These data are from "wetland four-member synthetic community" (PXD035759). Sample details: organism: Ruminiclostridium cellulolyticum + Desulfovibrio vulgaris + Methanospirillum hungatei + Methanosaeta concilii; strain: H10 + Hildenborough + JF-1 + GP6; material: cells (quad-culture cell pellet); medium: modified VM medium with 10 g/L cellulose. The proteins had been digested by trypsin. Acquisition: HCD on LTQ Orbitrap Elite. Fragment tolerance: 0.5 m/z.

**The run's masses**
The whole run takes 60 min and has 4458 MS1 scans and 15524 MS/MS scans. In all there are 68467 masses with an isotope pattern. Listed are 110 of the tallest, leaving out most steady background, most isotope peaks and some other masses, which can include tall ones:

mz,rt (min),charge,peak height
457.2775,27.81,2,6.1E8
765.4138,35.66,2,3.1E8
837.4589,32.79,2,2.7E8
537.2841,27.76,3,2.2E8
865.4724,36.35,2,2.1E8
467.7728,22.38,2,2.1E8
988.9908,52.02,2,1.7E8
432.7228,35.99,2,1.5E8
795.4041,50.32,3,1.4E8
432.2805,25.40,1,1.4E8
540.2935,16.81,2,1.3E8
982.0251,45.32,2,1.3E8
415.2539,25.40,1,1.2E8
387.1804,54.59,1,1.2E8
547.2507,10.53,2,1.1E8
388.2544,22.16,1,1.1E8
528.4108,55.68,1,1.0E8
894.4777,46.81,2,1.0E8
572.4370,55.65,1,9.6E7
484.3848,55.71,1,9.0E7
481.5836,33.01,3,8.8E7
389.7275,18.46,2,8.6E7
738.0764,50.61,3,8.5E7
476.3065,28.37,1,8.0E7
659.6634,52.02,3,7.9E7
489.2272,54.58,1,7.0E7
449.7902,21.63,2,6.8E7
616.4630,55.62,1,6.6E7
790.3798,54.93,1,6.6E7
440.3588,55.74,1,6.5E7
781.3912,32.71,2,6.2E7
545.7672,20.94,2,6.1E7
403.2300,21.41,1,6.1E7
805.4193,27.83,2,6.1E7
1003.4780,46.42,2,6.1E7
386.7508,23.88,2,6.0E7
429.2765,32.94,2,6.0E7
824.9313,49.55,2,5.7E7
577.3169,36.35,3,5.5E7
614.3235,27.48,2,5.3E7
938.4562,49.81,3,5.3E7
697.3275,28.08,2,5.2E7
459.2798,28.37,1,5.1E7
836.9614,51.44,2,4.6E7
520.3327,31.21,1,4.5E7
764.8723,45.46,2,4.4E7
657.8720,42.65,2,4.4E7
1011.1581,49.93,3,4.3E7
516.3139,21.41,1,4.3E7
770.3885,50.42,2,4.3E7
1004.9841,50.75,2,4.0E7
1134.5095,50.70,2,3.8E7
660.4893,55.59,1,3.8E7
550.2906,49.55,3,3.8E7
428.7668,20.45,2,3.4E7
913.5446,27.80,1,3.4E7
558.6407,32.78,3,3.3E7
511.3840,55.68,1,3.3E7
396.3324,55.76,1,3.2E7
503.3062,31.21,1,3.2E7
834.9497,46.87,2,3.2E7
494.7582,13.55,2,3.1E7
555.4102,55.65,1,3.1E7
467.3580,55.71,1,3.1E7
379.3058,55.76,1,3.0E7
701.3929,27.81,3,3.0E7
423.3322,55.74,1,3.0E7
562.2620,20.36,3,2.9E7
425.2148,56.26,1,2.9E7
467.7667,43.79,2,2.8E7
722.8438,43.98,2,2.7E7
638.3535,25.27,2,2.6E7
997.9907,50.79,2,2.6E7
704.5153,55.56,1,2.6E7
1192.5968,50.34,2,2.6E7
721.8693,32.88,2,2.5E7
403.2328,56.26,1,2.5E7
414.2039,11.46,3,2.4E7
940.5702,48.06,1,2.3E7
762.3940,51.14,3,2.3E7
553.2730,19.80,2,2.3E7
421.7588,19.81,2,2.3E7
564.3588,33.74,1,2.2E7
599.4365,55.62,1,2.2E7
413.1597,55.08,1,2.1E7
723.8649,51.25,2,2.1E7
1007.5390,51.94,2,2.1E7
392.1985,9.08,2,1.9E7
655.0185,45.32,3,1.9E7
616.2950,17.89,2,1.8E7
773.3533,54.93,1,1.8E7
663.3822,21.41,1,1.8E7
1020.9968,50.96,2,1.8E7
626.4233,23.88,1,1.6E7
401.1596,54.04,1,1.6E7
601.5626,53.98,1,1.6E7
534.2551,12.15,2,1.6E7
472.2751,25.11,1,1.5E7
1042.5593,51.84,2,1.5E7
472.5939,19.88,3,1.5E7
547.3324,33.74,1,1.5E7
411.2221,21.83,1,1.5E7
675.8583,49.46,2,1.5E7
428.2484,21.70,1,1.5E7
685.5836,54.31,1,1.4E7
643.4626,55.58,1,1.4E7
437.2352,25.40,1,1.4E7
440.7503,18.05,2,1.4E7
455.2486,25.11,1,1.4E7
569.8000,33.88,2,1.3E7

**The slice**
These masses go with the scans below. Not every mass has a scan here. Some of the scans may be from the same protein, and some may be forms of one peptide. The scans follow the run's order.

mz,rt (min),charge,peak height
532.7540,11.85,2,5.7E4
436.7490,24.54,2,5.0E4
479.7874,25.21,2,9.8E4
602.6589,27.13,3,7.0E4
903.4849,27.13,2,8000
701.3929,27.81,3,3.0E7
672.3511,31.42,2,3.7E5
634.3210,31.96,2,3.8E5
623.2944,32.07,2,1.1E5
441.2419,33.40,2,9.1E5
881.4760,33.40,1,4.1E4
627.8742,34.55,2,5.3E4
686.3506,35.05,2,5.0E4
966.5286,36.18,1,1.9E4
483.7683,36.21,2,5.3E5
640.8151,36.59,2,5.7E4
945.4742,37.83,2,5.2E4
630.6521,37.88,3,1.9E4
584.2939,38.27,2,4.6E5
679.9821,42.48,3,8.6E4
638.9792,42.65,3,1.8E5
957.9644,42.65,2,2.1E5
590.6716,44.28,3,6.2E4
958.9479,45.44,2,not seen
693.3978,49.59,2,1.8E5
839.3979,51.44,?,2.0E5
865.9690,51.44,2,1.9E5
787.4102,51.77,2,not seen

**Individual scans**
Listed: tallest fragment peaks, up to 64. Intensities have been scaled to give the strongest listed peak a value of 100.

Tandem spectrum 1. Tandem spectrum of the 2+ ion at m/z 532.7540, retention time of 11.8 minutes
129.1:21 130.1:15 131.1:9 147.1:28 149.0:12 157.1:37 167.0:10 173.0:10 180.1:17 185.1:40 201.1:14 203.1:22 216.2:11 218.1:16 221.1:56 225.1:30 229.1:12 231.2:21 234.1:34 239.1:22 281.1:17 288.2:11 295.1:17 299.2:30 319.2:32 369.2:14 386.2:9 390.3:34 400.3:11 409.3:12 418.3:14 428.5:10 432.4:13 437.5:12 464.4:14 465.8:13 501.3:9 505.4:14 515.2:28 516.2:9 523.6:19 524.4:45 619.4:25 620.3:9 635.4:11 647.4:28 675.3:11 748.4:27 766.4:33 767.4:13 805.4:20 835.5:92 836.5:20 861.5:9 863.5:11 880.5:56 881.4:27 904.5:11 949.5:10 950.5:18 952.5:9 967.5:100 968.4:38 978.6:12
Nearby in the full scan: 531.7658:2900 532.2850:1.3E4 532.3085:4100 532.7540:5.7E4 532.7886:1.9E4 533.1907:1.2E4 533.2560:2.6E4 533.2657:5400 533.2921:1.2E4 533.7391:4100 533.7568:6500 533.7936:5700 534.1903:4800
Ion assignments:
- y1-H2O, 129.1
- y1, 147.1
- a2, 157.1
- b2, 185.1
- y2-H2O, 216.2
- y2, 234.1
- b3-H2O, 281.1
- b3, 299.2
- y4, 390.3
- a4, 418.3
- y5, 505.4
- y6, 619.4
- y6+i, 620.3
- b6, 675.3
- y7-H2O, 748.4
- y7, 766.4
- y7+i, 767.4
- y8, 880.5
- y8+i, 881.4
- y9-H2O, 949.5
- y9-NH3, 950.5
- y9, 967.5
- y9+i, 968.4
Best hit: PSNFNDGVSK (confidence 99%)

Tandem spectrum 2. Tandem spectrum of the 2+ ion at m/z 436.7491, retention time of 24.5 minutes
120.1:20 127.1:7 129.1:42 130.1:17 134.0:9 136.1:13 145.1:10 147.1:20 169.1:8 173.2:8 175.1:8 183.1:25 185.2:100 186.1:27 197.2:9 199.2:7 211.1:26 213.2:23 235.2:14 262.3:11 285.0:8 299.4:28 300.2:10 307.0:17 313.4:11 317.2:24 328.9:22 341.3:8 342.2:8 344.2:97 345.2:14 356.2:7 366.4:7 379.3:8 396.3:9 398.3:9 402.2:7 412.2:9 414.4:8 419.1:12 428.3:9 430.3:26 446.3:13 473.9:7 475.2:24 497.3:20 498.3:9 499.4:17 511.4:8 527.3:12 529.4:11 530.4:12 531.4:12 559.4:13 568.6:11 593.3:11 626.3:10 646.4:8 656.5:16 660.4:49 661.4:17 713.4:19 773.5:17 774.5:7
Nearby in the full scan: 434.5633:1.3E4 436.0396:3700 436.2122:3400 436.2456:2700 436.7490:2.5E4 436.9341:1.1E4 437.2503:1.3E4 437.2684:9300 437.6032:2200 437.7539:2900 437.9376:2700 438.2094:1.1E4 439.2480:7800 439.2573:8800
Ion assignments:
- y1, 134.0
- a2, 185.2
- b2, 213.2
- y3, 344.2
- b4, 398.3
- y4, 475.2
- b5-H2O, 511.4
- b5, 529.4
- b6, 626.3
- y6, 660.4
- y6+i, 661.4
- y7, 773.5
- y7+i, 774.5
Best hit: VLGKMPID (confidence 98%)

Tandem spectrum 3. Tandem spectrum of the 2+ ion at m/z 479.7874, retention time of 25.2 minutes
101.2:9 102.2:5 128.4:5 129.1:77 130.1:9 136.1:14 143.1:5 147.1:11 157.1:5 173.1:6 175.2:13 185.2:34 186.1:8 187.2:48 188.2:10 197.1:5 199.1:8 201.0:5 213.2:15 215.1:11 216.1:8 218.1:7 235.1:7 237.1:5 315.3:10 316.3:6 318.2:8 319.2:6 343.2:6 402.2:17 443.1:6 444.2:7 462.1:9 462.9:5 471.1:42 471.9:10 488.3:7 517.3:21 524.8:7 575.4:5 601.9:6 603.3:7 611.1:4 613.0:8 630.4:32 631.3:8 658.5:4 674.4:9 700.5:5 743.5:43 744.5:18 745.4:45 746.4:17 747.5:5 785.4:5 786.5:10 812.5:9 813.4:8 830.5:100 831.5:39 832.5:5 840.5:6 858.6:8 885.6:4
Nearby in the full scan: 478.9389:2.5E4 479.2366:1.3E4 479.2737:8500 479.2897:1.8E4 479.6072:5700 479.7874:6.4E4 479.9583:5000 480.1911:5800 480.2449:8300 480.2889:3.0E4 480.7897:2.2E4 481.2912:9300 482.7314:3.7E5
Ion assignments:
- a1, 101.2
- y1-H2O, 157.1
- y1, 175.2
- b2-NH3, 199.1
- b2, 216.1
- y3, 402.2
- parent-H2O²⁺, 471.1
- y4, 517.3
- y5, 630.4
- y5+i, 631.3
- y6, 743.5
- y6+i, 744.5
- y7-H2O, 812.5
- y7, 830.5
- y7+i, 831.5
Best hit: KSLLDNIR (confidence 99%)

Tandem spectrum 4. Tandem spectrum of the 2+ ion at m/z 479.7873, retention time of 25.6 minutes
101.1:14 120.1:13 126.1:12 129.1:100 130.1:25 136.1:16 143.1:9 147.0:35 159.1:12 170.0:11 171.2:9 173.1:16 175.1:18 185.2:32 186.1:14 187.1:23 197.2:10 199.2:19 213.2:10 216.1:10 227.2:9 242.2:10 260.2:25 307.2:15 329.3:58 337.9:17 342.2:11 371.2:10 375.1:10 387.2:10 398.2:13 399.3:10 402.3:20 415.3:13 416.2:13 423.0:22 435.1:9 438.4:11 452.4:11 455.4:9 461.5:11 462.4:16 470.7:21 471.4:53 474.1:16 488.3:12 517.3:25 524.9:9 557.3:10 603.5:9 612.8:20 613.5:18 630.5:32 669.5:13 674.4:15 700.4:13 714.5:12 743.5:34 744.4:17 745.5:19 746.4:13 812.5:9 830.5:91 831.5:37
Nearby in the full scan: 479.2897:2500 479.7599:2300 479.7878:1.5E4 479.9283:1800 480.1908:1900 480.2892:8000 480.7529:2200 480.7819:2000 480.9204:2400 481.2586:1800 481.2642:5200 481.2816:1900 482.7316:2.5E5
Same precursor as scan 3 and at about the same time. The peaks in common include that scan's b2, y1, y3, y4, y5, y6 and y7.
Ion assignments:
- a1, 101.1
- y1, 175.1
- b2-NH3, 199.2
- b2, 216.1
- b3, 329.3
- y3, 402.3
- y4, 517.3
- b5, 557.3
- y5, 630.5
- y6, 743.5
- y6+i, 744.4
- y7-H2O, 812.5
- y7, 830.5
- y7+i, 831.5
Best hit: KSLLDNIR (confidence 99%)

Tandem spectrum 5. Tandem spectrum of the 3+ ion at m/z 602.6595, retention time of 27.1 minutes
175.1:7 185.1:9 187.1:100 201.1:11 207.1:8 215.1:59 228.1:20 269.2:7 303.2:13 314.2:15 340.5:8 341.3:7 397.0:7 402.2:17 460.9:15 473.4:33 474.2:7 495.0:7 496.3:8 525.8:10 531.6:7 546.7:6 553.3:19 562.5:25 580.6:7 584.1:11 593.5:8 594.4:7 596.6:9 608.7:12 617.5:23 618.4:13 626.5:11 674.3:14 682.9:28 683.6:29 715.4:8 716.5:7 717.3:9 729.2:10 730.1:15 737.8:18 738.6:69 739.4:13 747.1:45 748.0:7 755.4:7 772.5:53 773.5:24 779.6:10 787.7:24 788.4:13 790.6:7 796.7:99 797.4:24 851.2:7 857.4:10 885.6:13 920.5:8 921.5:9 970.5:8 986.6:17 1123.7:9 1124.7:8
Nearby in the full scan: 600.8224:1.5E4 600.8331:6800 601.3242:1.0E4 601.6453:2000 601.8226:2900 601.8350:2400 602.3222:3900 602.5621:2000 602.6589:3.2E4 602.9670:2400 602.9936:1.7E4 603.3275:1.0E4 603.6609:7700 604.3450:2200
Ion assignments:
- y1, 175.1
- a2, 187.1
- b2, 215.1
- y2, 303.2
- b3, 314.2
- y3, 402.2
- y4, 473.4
- y4+i, 474.2
- y14³⁺, 531.6
- y10²⁺, 562.5
- y11-H2O²⁺, 617.5
- y11²⁺, 626.5
- y12²⁺, 682.9
- y6, 715.4
- y13²⁺, 747.1
- y7-NH3, 755.4
- y7, 772.5
- y7+i, 773.5
- y14²⁺, 796.7
- y8, 885.6
- b8, 921.5
- y9, 986.6
- y10, 1123.7
- y10+i, 1124.7
Best hit: DVVQLQHTIGNQAVQR (confidence 99%)

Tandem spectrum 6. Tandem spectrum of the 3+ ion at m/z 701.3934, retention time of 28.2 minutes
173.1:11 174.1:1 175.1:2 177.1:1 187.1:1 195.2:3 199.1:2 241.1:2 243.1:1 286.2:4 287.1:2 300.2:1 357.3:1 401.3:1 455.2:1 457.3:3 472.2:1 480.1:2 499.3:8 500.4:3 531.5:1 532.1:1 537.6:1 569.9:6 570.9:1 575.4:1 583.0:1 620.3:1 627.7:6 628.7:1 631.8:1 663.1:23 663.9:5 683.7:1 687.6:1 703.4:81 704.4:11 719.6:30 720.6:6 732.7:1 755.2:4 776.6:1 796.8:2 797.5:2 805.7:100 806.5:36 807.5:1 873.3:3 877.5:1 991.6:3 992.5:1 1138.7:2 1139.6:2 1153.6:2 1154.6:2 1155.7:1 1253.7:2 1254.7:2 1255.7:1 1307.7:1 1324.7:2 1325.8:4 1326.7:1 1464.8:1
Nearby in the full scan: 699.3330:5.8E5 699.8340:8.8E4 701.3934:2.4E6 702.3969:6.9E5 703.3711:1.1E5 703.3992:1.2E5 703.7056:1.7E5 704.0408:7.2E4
Ion assignments: no assignments
Best hit: not identified

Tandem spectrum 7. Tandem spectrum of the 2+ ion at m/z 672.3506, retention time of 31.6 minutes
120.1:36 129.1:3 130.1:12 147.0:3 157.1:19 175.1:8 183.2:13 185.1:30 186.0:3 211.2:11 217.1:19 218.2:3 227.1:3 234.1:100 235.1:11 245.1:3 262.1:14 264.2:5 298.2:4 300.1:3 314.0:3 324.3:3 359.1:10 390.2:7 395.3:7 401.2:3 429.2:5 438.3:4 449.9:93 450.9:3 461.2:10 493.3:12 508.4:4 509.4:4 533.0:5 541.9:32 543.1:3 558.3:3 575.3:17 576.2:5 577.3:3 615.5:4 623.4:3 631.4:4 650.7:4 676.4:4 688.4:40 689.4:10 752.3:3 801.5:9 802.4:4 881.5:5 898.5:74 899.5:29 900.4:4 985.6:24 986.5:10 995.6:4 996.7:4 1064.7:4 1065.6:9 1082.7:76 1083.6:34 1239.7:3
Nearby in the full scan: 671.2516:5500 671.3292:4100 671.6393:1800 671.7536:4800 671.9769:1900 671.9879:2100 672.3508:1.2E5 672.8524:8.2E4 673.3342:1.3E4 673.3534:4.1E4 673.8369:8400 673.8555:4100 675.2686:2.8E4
Ion assignments:
- imm. F, 120.1
- y1-H2O, 129.1
- y1-NH3, 130.1
- y1, 147.0
- a2, 234.1
- b2-NH3, 245.1
- b2, 262.1
- b3, 359.1
- y3, 390.2
- y7²⁺, 401.2
- b4-NH3, 429.2
- y8²⁺, 449.9
- y4, 461.2
- y9²⁺, 493.3
- y10²⁺, 541.9
- y5-NH3, 558.3
- y5, 575.3
- y5+i, 576.2
- y11²⁺, 615.5
- y6, 688.4
- y6+i, 689.4
- y7, 801.5
- y7+i, 802.4
- y8-NH3, 881.5
- y8, 898.5
- y8+i, 899.5
- y9, 985.6
- y9+i, 986.5
- y10-H2O, 1064.7
- y10-NH3, 1065.6
- y10, 1082.7
- y10+i, 1083.6
Best hit: NFPSPILNANEK (confidence 99%)

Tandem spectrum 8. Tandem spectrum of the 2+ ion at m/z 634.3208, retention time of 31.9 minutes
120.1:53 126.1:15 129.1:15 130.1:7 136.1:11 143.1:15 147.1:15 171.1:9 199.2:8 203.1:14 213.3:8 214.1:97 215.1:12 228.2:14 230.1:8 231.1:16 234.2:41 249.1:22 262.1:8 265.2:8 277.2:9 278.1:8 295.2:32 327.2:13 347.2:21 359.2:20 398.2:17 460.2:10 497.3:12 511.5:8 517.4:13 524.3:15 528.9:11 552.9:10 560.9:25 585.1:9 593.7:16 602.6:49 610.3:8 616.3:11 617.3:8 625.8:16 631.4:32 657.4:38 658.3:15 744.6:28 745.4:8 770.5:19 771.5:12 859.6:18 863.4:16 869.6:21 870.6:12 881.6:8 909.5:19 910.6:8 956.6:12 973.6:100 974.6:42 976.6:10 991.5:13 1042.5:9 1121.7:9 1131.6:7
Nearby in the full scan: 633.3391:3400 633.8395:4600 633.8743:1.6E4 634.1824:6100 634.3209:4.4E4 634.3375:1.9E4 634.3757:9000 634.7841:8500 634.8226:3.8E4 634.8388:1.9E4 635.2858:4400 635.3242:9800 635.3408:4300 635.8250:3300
Ion assignments:
- y1-H2O, 129.1
- y1, 147.1
- y2, 234.2
- b2-H2O, 277.2
- b2, 295.2
- y3, 347.2
- y4, 460.2
- y5, 517.4
- b4, 524.3
- y10²⁺, 560.9
- y6, 631.4
- y7, 744.6
- y7+i, 745.4
- y8, 859.6
- y9-NH3, 956.6
- y9, 973.6
- y9+i, 974.6
- b10, 1121.7
Best hit: FM[Oxidation]NDINGLISK (confidence 99%)

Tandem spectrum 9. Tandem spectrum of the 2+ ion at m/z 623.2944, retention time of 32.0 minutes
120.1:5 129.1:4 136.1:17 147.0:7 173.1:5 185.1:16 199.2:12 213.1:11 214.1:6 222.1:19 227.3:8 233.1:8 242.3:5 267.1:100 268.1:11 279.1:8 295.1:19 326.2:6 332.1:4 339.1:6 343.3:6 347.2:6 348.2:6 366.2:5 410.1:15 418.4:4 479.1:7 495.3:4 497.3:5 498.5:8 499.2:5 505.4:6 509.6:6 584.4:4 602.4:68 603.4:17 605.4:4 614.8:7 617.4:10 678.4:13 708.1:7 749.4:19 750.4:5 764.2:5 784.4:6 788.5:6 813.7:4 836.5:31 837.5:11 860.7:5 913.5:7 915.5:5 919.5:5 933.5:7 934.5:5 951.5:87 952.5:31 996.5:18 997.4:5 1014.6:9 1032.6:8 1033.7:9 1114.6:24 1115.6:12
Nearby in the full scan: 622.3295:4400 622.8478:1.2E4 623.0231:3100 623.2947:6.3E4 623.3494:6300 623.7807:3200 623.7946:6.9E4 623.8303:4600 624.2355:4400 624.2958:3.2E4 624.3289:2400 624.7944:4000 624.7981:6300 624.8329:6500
Ion assignments:
- imm. F, 120.1
- y1-H2O, 129.1
- imm. Y, 136.1
- y1, 147.0
- y2-H2O, 242.3
- a2, 267.1
- b2, 295.1
- y3, 347.2
- b3, 410.1
- y4, 418.4
- b4-H2O, 479.1
- b4, 497.3
- y5, 505.4
- y6-H2O, 584.4
- y6, 602.4
- y6+i, 603.4
- y7, 749.4
- y7+i, 750.4
- y8, 836.5
- y8+i, 837.5
- y9-H2O, 933.5
- y9, 951.5
- y9+i, 952.5
- y10, 1114.6
- y10+i, 1115.6
Best hit: MYDSFPSASLK (confidence 99%)

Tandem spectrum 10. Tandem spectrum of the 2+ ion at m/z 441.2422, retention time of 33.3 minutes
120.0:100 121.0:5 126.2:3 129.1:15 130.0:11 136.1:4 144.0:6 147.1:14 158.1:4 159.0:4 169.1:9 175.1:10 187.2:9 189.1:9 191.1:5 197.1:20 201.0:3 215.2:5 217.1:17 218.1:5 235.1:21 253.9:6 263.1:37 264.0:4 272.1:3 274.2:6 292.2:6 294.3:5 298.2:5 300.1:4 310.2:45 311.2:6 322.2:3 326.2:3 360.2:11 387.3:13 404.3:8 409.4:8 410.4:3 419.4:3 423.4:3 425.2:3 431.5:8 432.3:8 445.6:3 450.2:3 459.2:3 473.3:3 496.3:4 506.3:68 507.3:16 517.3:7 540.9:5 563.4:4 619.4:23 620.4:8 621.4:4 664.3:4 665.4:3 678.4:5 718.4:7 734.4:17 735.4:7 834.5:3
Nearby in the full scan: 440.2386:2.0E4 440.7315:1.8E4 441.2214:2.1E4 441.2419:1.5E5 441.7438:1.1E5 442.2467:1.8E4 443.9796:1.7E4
Ion assignments:
- y1-H2O, 129.1
- imm. Y, 136.1
- y1, 147.1
- a2, 235.1
- b2, 263.1
- y2-H2O, 292.2
- y2, 310.2
- parent-H2O²⁺, 432.3
- b4, 473.3
- y4, 506.3
- y4+i, 507.3
- y5, 619.4
- y5+i, 620.4
- y6, 734.4
Best hit: FDIPVYK (confidence 99%)

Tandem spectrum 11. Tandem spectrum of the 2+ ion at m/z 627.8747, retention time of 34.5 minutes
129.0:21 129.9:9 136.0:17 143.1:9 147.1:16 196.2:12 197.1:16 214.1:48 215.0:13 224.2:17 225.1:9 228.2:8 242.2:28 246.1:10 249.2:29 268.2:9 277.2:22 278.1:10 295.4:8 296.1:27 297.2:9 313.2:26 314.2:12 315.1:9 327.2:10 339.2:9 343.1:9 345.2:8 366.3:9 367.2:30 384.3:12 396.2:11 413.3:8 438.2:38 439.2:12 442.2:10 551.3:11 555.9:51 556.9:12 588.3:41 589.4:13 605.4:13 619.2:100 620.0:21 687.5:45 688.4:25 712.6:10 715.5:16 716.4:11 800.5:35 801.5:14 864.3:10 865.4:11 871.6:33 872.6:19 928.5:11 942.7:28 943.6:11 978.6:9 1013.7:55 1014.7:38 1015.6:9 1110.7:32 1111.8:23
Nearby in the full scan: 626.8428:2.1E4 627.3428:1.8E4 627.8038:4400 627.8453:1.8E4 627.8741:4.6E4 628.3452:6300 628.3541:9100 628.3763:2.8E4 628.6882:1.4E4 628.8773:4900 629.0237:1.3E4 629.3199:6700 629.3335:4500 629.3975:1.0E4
Ion assignments:
- y1, 147.1
- a2, 214.1
- b2-H2O, 224.2
- b2, 242.2
- y2, 246.1
- b3-NH3, 296.1
- b3, 313.2
- y3, 345.2
- b4-H2O, 366.3
- b4-NH3, 367.2
- b4, 384.3
- b5-NH3, 438.2
- b5-NH3+i, 439.2
- b6-NH3, 551.3
- y6, 588.3
- y6+i, 589.4
- parent-H2O²⁺, 619.2
- y7, 687.5
- y7+i, 688.4
- y8, 800.5
- y8+i, 801.5
- y9, 871.6
- y9+i, 872.6
- y10, 942.7
- y10+i, 943.6
- y11, 1013.7
- y11+i, 1014.7
Best hit: QLAAAIVGADVVK (confidence 99%)

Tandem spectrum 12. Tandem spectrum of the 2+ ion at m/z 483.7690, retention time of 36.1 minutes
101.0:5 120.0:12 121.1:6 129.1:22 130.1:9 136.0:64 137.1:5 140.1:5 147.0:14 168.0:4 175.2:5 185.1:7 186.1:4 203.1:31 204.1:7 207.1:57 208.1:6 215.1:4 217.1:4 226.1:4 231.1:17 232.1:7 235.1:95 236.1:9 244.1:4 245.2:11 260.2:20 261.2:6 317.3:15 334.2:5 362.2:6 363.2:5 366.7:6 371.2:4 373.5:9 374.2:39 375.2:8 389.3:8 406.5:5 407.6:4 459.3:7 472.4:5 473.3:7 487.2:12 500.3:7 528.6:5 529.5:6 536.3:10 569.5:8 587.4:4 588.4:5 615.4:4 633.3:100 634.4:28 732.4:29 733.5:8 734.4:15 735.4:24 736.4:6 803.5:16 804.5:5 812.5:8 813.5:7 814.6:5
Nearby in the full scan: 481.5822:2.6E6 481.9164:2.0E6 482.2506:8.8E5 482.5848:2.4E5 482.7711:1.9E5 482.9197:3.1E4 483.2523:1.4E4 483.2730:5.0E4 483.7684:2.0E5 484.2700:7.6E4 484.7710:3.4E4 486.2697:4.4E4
Ion assignments:
- imm. F, 120.0
- y1-H2O, 129.1
- y1, 147.0
- a2, 207.1
- b2-H2O, 217.1
- b2, 235.1
- y2, 260.2
- y5²⁺, 317.3
- b3, 334.2
- y6²⁺, 366.7
- y3-H2O, 371.2
- y3, 389.3
- y4, 536.3
- y5-H2O, 615.4
- y5, 633.3
- y5+i, 634.4
- y6, 732.4
- y6+i, 733.5
- y7, 803.5
- y7+i, 804.5
Best hit: YAVPFEIK (confidence 99%)

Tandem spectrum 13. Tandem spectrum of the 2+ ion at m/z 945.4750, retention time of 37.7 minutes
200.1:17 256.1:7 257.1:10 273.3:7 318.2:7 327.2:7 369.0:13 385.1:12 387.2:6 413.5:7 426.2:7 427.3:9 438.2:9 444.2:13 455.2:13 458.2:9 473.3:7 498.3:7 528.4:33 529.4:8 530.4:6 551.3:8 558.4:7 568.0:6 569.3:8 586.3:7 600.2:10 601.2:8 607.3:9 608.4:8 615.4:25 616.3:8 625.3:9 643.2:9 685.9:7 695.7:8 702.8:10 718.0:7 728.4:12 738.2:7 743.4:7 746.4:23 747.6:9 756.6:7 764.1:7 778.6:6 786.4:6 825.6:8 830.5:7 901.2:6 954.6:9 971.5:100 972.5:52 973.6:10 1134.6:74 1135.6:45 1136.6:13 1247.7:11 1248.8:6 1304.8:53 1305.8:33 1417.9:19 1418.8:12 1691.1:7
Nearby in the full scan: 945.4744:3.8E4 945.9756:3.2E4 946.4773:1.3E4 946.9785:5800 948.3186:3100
Ion assignments:
- b2, 200.1
- b3, 257.1
- b4-NH3, 327.2
- b5-H2O, 455.2
- b5, 473.3
- y5, 528.4
- y5+i, 529.4
- a6, 558.4
- y10²⁺, 568.0
- b6-NH3, 569.3
- b6, 586.3
- y6 or a7, 615.4
- b7-H2O, 625.3
- b7, 643.2
- a8 or y7-H2O, 728.4
- y7, 746.4
- y7+i, 747.6
- b8, 756.6
- y9-NH3, 954.6
- y9, 971.5
- y9+i, 972.5
- y10, 1134.6
- y10+i, 1135.6
- y11, 1247.7
- y11+i, 1248.8
- y12, 1304.8
- y12+i, 1305.8
- y13, 1417.9
- y13+i, 1418.8
Best hit: AQGSELGIYPQMSPNGIK (confidence 99%)

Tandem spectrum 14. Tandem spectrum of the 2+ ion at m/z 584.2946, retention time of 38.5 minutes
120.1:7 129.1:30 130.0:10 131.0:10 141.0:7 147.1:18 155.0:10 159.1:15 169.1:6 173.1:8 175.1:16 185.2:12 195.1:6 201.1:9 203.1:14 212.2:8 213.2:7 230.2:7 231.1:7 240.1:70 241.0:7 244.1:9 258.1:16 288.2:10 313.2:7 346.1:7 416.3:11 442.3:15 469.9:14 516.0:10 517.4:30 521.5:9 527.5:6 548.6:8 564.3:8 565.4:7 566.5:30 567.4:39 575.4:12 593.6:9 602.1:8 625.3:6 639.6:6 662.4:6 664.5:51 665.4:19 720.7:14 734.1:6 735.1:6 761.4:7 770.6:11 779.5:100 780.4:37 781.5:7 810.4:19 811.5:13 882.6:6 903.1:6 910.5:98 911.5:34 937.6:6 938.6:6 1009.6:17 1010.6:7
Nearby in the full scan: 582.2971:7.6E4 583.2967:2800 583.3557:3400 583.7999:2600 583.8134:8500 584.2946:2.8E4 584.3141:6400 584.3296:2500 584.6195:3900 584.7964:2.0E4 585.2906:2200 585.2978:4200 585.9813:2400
Ion assignments:
- imm. F, 120.1
- a2, 131.0
- b2-H2O, 141.0
- b2, 159.1
- y1, 175.1
- a3, 230.2
- b3-H2O, 240.1
- b3, 258.1
- y2, 288.2
- y3, 416.3
- y4, 517.4
- parent-H2O²⁺, 575.4
- y5, 664.5
- y5+i, 665.4
- y6-H2O, 761.4
- y6, 779.5
- y6+i, 780.4
- y7, 910.5
- y7+i, 911.5
- y8, 1009.6
- y8+i, 1010.6
Best hit: GTVMDFTQLR (confidence 99%)

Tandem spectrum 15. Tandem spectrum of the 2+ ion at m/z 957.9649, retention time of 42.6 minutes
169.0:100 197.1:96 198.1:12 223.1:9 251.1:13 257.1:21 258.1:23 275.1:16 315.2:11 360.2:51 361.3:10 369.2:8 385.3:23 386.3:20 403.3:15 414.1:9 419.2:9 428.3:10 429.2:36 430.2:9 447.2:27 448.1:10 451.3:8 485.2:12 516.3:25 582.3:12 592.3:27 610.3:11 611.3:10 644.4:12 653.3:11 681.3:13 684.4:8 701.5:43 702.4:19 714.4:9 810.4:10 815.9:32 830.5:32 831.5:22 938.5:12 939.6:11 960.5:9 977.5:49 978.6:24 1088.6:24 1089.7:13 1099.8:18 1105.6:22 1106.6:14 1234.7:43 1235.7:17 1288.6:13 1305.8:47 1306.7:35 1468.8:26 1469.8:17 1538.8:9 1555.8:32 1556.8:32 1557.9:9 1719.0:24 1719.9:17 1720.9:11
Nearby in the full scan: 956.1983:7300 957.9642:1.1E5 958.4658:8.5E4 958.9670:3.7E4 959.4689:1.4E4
Ion assignments:
- a2, 169.0
- b2, 197.1
- y2-NH3, 258.1
- y2, 275.1
- b3, 360.2
- b3+i, 361.3
- y3-H2O, 385.3
- y3, 403.3
- a4, 419.2
- b4-H2O, 429.2
- b4-H2O+i, 430.2
- b4, 447.2
- b4+i, 448.1
- y4, 516.3
- a5, 582.3
- b5-H2O, 592.3
- b5, 610.3
- y5, 644.4
- a6 or y11²⁺, 653.3
- b6, 681.3
- y6-NH3, 684.4
- y6, 701.5
- y6+i, 702.4
- b7, 810.4
- y7, 830.5
- y7+i, 831.5
- b8, 938.5
- y8-NH3, 960.5
- y8, 977.5
- y8+i, 978.6
- y9-NH3, 1088.6
- y9-NH3+i, 1089.7
- y9, 1105.6
- y9+i, 1106.6
- y10, 1234.7
- y10+i, 1235.7
- y11-NH3, 1288.6
- y11, 1305.8
- y11+i, 1306.7
- y12, 1468.8
- y12+i, 1469.8
- y13-NH3, 1538.8
- y13, 1555.8
- y13+i, 1556.8
- y14, 1719.0
- y14+i, 1719.9
Best hit: PVYSYAEQFEGQLQQK (confidence 99%)

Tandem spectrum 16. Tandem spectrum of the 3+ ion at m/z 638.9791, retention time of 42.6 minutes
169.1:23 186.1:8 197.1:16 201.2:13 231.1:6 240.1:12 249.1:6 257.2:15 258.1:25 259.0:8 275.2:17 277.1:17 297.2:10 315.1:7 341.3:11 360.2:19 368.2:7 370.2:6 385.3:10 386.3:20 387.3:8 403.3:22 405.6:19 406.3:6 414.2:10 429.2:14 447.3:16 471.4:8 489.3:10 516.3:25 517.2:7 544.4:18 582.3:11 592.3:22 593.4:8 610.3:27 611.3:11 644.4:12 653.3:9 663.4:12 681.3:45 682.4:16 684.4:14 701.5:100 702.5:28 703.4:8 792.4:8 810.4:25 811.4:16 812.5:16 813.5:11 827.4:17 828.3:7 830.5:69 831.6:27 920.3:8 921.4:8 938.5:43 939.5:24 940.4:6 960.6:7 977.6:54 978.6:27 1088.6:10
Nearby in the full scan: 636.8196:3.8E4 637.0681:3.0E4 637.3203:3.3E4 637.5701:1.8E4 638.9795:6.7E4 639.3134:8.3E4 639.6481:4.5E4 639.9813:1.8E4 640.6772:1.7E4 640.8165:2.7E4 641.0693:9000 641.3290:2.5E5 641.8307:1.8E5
Same neutral mass as scan 15, in a different charge state and at about the same time. Shared peaks include scan 15's b8, y2, y3, y4, y5, y6, y7 and y8.
Ion assignments:
- a2, 169.1
- b2, 197.1
- y2-H2O, 257.2
- y2, 275.2
- b3, 360.2
- y3-H2O, 385.3
- y3-NH3, 386.3
- y3, 403.3
- b4-H2O, 429.2
- b4, 447.3
- y8²⁺, 489.3
- y4, 516.3
- y4+i, 517.2
- y9-H2O²⁺, 544.4
- a5, 582.3
- b5-H2O, 592.3
- b5-H2O+i, 593.4
- b5, 610.3
- b5+i, 611.3
- y5, 644.4
- y11²⁺ or a6, 653.3
- b6-H2O, 663.4
- b6, 681.3
- b6+i, 682.4
- y6-NH3, 684.4
- y6, 701.5
- y6+i, 702.5
- b7-H2O, 792.4
- b7, 810.4
- b7+i, 811.4
- y7, 830.5
- y7+i, 831.6
- b8, 938.5
- b8+i, 939.5
- y8-NH3, 960.6
- y8, 977.6
- y8+i, 978.6
Best hit: PVYSYAEQFEGQLQQK (confidence 99%)

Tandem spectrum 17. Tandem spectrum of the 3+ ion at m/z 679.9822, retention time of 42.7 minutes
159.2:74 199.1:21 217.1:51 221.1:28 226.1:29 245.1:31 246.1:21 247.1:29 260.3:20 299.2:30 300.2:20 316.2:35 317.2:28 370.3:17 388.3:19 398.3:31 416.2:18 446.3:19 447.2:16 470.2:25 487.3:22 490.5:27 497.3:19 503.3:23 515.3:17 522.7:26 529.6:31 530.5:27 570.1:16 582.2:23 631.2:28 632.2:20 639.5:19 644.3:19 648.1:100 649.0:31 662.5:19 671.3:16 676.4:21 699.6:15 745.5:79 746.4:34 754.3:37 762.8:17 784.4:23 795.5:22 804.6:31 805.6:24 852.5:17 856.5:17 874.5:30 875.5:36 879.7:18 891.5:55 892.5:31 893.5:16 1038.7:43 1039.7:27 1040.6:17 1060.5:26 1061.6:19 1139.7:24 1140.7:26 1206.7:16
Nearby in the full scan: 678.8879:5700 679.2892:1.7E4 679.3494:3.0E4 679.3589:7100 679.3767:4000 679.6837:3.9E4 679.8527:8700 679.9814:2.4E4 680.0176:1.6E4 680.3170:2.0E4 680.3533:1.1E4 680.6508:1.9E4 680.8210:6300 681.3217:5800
Ion assignments: no assignments
Best hit: none found

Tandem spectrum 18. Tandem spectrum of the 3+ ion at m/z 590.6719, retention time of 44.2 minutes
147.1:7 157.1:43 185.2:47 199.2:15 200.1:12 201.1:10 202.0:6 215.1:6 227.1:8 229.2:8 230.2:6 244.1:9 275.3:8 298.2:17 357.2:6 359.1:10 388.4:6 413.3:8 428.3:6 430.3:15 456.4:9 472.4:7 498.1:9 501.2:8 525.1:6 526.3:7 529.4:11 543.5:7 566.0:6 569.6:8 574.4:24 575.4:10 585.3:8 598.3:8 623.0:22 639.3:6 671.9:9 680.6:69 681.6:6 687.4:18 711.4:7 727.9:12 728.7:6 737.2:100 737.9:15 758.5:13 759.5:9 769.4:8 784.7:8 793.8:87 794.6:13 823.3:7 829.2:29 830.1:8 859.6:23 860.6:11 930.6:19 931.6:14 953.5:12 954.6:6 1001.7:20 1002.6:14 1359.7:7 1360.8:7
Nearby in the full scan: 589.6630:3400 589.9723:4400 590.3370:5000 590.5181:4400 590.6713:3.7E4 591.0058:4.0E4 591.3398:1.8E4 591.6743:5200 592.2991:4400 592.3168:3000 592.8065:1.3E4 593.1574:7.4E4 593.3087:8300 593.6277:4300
Ion assignments:
- y1, 147.1
- a2, 157.1
- b2, 185.2
- y2, 275.3
- b3, 298.2
- y3, 388.4
- y8²⁺, 430.3
- b9²⁺, 456.4
- b10-H2O²⁺, 498.1
- y10²⁺, 501.2
- b5, 526.3
- y15³⁺, 529.4
- y11²⁺, 566.0
- y5, 574.4
- y5+i, 575.4
- y12²⁺, 623.0
- y13²⁺, 680.6
- y6, 687.4
- y14-H2O²⁺, 727.9
- y14²⁺, 737.2
- y7, 758.5
- b7, 769.4
- y15²⁺, 793.8
- b8-NH3, 823.3
- y16²⁺, 829.2
- y8, 859.6
- y8+i, 860.6
- y9, 930.6
- y9+i, 931.6
- y10, 1001.7
- y10+i, 1002.6
- y13, 1359.7
Best hit: LAILDNEAATAIGEIKK (confidence 99%)

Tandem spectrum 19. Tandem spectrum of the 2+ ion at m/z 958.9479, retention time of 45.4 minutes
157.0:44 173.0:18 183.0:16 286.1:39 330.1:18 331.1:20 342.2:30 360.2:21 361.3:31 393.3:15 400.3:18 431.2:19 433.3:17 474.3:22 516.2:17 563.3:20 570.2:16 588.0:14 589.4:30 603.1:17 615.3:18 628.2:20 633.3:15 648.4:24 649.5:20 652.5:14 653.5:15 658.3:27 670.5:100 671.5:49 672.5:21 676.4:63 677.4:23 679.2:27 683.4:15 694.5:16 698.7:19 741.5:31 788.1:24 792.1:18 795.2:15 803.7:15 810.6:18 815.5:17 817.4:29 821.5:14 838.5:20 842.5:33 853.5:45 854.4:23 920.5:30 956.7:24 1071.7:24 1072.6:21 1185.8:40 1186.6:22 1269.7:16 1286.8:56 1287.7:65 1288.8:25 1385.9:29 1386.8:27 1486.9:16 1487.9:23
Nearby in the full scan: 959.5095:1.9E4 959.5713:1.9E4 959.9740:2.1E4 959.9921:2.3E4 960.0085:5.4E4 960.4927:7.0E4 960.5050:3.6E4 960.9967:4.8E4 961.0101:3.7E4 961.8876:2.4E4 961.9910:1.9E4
Ion assignments: no assignments
Best hit: unknown

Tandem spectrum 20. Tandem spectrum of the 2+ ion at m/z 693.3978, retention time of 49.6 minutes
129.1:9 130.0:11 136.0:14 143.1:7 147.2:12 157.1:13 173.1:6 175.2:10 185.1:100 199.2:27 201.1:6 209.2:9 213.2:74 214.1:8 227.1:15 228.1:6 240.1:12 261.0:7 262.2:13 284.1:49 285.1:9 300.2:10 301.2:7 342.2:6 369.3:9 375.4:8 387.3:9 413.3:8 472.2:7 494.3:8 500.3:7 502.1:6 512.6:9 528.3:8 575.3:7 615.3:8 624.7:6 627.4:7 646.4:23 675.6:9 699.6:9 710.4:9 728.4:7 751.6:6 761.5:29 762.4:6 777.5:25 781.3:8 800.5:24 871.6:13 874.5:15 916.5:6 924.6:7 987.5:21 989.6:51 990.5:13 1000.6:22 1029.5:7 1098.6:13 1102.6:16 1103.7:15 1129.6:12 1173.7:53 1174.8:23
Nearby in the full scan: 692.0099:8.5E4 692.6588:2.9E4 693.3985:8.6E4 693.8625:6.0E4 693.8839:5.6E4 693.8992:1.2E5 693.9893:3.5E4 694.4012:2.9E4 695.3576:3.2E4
Ion assignments:
- y1-H2O, 129.1
- y1, 147.2
- a2, 185.1
- b2, 213.2
- y2, 262.2
- b3, 284.1
- a4, 369.3
- y3, 375.4
- b5-H2O, 494.3
- y6, 646.4
- y7, 761.5
- y7+i, 762.4
- y8, 874.5
- y9, 989.6
- y9+i, 990.5
- y10, 1102.6
- y11, 1173.7
- y11+i, 1174.8
Best hit: LVAIDLDGTLLDK (confidence 99%)

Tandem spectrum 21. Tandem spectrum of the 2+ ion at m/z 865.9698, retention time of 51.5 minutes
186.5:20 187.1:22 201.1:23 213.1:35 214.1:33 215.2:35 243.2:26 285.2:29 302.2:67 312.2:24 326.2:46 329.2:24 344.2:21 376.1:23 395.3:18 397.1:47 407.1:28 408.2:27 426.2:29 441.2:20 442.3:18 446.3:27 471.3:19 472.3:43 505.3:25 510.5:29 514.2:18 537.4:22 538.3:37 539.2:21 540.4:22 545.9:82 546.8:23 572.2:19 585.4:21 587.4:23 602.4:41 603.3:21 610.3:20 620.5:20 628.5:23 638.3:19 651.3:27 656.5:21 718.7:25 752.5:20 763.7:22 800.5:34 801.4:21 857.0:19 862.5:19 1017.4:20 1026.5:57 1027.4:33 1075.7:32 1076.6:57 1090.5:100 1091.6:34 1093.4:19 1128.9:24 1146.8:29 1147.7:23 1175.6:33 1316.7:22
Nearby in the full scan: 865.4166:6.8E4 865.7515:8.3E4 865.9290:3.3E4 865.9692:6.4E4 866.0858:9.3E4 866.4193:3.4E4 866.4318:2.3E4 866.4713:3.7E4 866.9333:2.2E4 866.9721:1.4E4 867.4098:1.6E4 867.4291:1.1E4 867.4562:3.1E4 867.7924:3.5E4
Ion assignments:
- b2, 187.1
- b3, 302.2
- b4-H2O, 397.1
- b5, 472.3
- y10²⁺, 538.3
- b6, 585.4
- b7-H2O, 638.3
- b7, 656.5
- b9-H2O, 752.5
- parent-H2O²⁺, 857.0
- y7, 862.5
- y10, 1075.7
- y11, 1146.8
- y11+i, 1147.7
- y13, 1316.7
Best hit: DADIGIAGGVNEVLLFK (confidence 99%)

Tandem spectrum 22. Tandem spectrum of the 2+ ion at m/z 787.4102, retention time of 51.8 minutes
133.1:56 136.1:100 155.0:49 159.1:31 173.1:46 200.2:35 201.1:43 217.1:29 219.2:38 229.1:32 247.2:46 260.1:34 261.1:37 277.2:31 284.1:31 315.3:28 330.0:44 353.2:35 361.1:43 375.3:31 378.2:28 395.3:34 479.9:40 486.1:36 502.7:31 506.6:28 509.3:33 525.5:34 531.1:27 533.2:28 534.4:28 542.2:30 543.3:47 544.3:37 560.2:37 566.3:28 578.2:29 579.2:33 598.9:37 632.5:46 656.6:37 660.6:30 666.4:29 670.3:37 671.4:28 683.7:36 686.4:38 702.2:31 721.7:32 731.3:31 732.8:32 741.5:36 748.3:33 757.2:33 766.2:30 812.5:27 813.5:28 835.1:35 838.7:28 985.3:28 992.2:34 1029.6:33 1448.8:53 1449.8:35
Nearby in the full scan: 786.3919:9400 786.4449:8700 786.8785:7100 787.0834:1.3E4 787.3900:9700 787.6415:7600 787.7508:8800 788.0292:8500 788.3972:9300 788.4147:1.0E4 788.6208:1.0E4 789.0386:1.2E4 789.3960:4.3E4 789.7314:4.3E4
Ion assignments: no assignments
Best hit: unknown

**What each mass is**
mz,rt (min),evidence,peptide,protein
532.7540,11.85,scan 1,PSNFNDGVSK,Mannosyl-glycoprotein endo-beta-N-acetylglucosamidase (B8I2C1)
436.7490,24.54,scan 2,VLGKMPID,Iron-sulfur cluster carrier protein (B8I785)
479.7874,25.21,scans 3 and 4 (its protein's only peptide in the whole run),KSLLDNIR,Uncharacterized protein (B8I1P5) (rests on one peptide)
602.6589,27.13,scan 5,DVVQLQHTIGNQAVQR,Mannosyl-glycoprotein endo-beta-N-acetylglucosamidase (B8I2C1)
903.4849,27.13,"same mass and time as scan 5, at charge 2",DVVQLQHTIGNQAVQR,Mannosyl-glycoprotein endo-beta-N-acetylglucosamidase (B8I2C1)
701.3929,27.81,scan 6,unknown,-
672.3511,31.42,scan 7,NFPSPILNANEK,Aldose 1-epimerase (B8I1I7)
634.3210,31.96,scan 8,FM[Oxidation]NDINGLISK,Division initiation protein (B8I726)
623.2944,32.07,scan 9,MYDSFPSASLK,Mannosyl-glycoprotein endo-beta-N-acetylglucosamidase (B8I2C1)
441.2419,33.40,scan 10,FDIPVYK,Mannosyl-glycoprotein endo-beta-N-acetylglucosamidase (B8I2C1)
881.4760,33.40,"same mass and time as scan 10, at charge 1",FDIPVYK,Mannosyl-glycoprotein endo-beta-N-acetylglucosamidase (B8I2C1)
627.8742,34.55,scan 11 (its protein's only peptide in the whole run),QLAAAIVGADVVK,CoA-substrate-specific enzyme activase (B8I4Q6) (rests on one peptide)
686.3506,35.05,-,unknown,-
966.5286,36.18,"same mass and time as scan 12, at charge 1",YAVPFEIK,Division initiation protein (B8I726)
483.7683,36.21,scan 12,YAVPFEIK,Division initiation protein (B8I726)
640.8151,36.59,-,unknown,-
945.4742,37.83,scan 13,AQGSELGIYPQMSPNGIK,Iron-sulfur cluster carrier protein (B8I785)
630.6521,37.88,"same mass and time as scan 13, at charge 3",AQGSELGIYPQMSPNGIK,Iron-sulfur cluster carrier protein (B8I785)
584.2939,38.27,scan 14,GTVMDFTQLR,Aldose 1-epimerase (B8I1I7)
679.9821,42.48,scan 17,unknown,-
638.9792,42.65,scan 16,PVYSYAEQFEGQLQQK,Putative phage major capsid protein (B8I904)
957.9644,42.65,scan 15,PVYSYAEQFEGQLQQK,Putative phage major capsid protein (B8I904)
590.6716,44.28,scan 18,LAILDNEAATAIGEIKK,ispG
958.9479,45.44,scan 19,unknown,-
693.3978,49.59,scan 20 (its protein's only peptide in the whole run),LVAIDLDGTLLDK,Cof-like hydrolase (B8I4P5) (rests on one peptide)
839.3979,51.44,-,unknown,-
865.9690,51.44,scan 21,DADIGIAGGVNEVLLFK,ispG
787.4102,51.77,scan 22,unknown,-

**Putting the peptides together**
- Scans 1, 5, 9 and 10: 4 peptides of Mannosyl-glycoprotein endo-beta-N-acetylglucosamidase (Ccel_1562, B8I2C1). These scans cover residues 54-69, 358-367 and 528-545 of its 545 residues.
- Scans 2 and 13: 2 peptides of Iron-sulfur cluster carrier protein (Ccel_0628, B8I785). These scans cover residues 97-114 and 245-252 of its 419 residues.
- Scans 7 and 14: 2 peptides of Aldose 1-epimerase (Ccel_1431, B8I1I7). These scans cover residues 223-232 and 331-342 of its 354 residues.
- Scans 8 and 12: 2 peptides of Division initiation protein (Ccel_0569, B8I726). These scans cover residues 173-180 and 221-231 of its 243 residues.
- Scans 18 and 21: 2 peptides of 4-hydroxy-3-methylbut-2-en-1-yl diphosphate synthase (flavodoxin) (ispG, B8I6E1). These scans cover residues 59-75 and 313-329 of its 353 residues.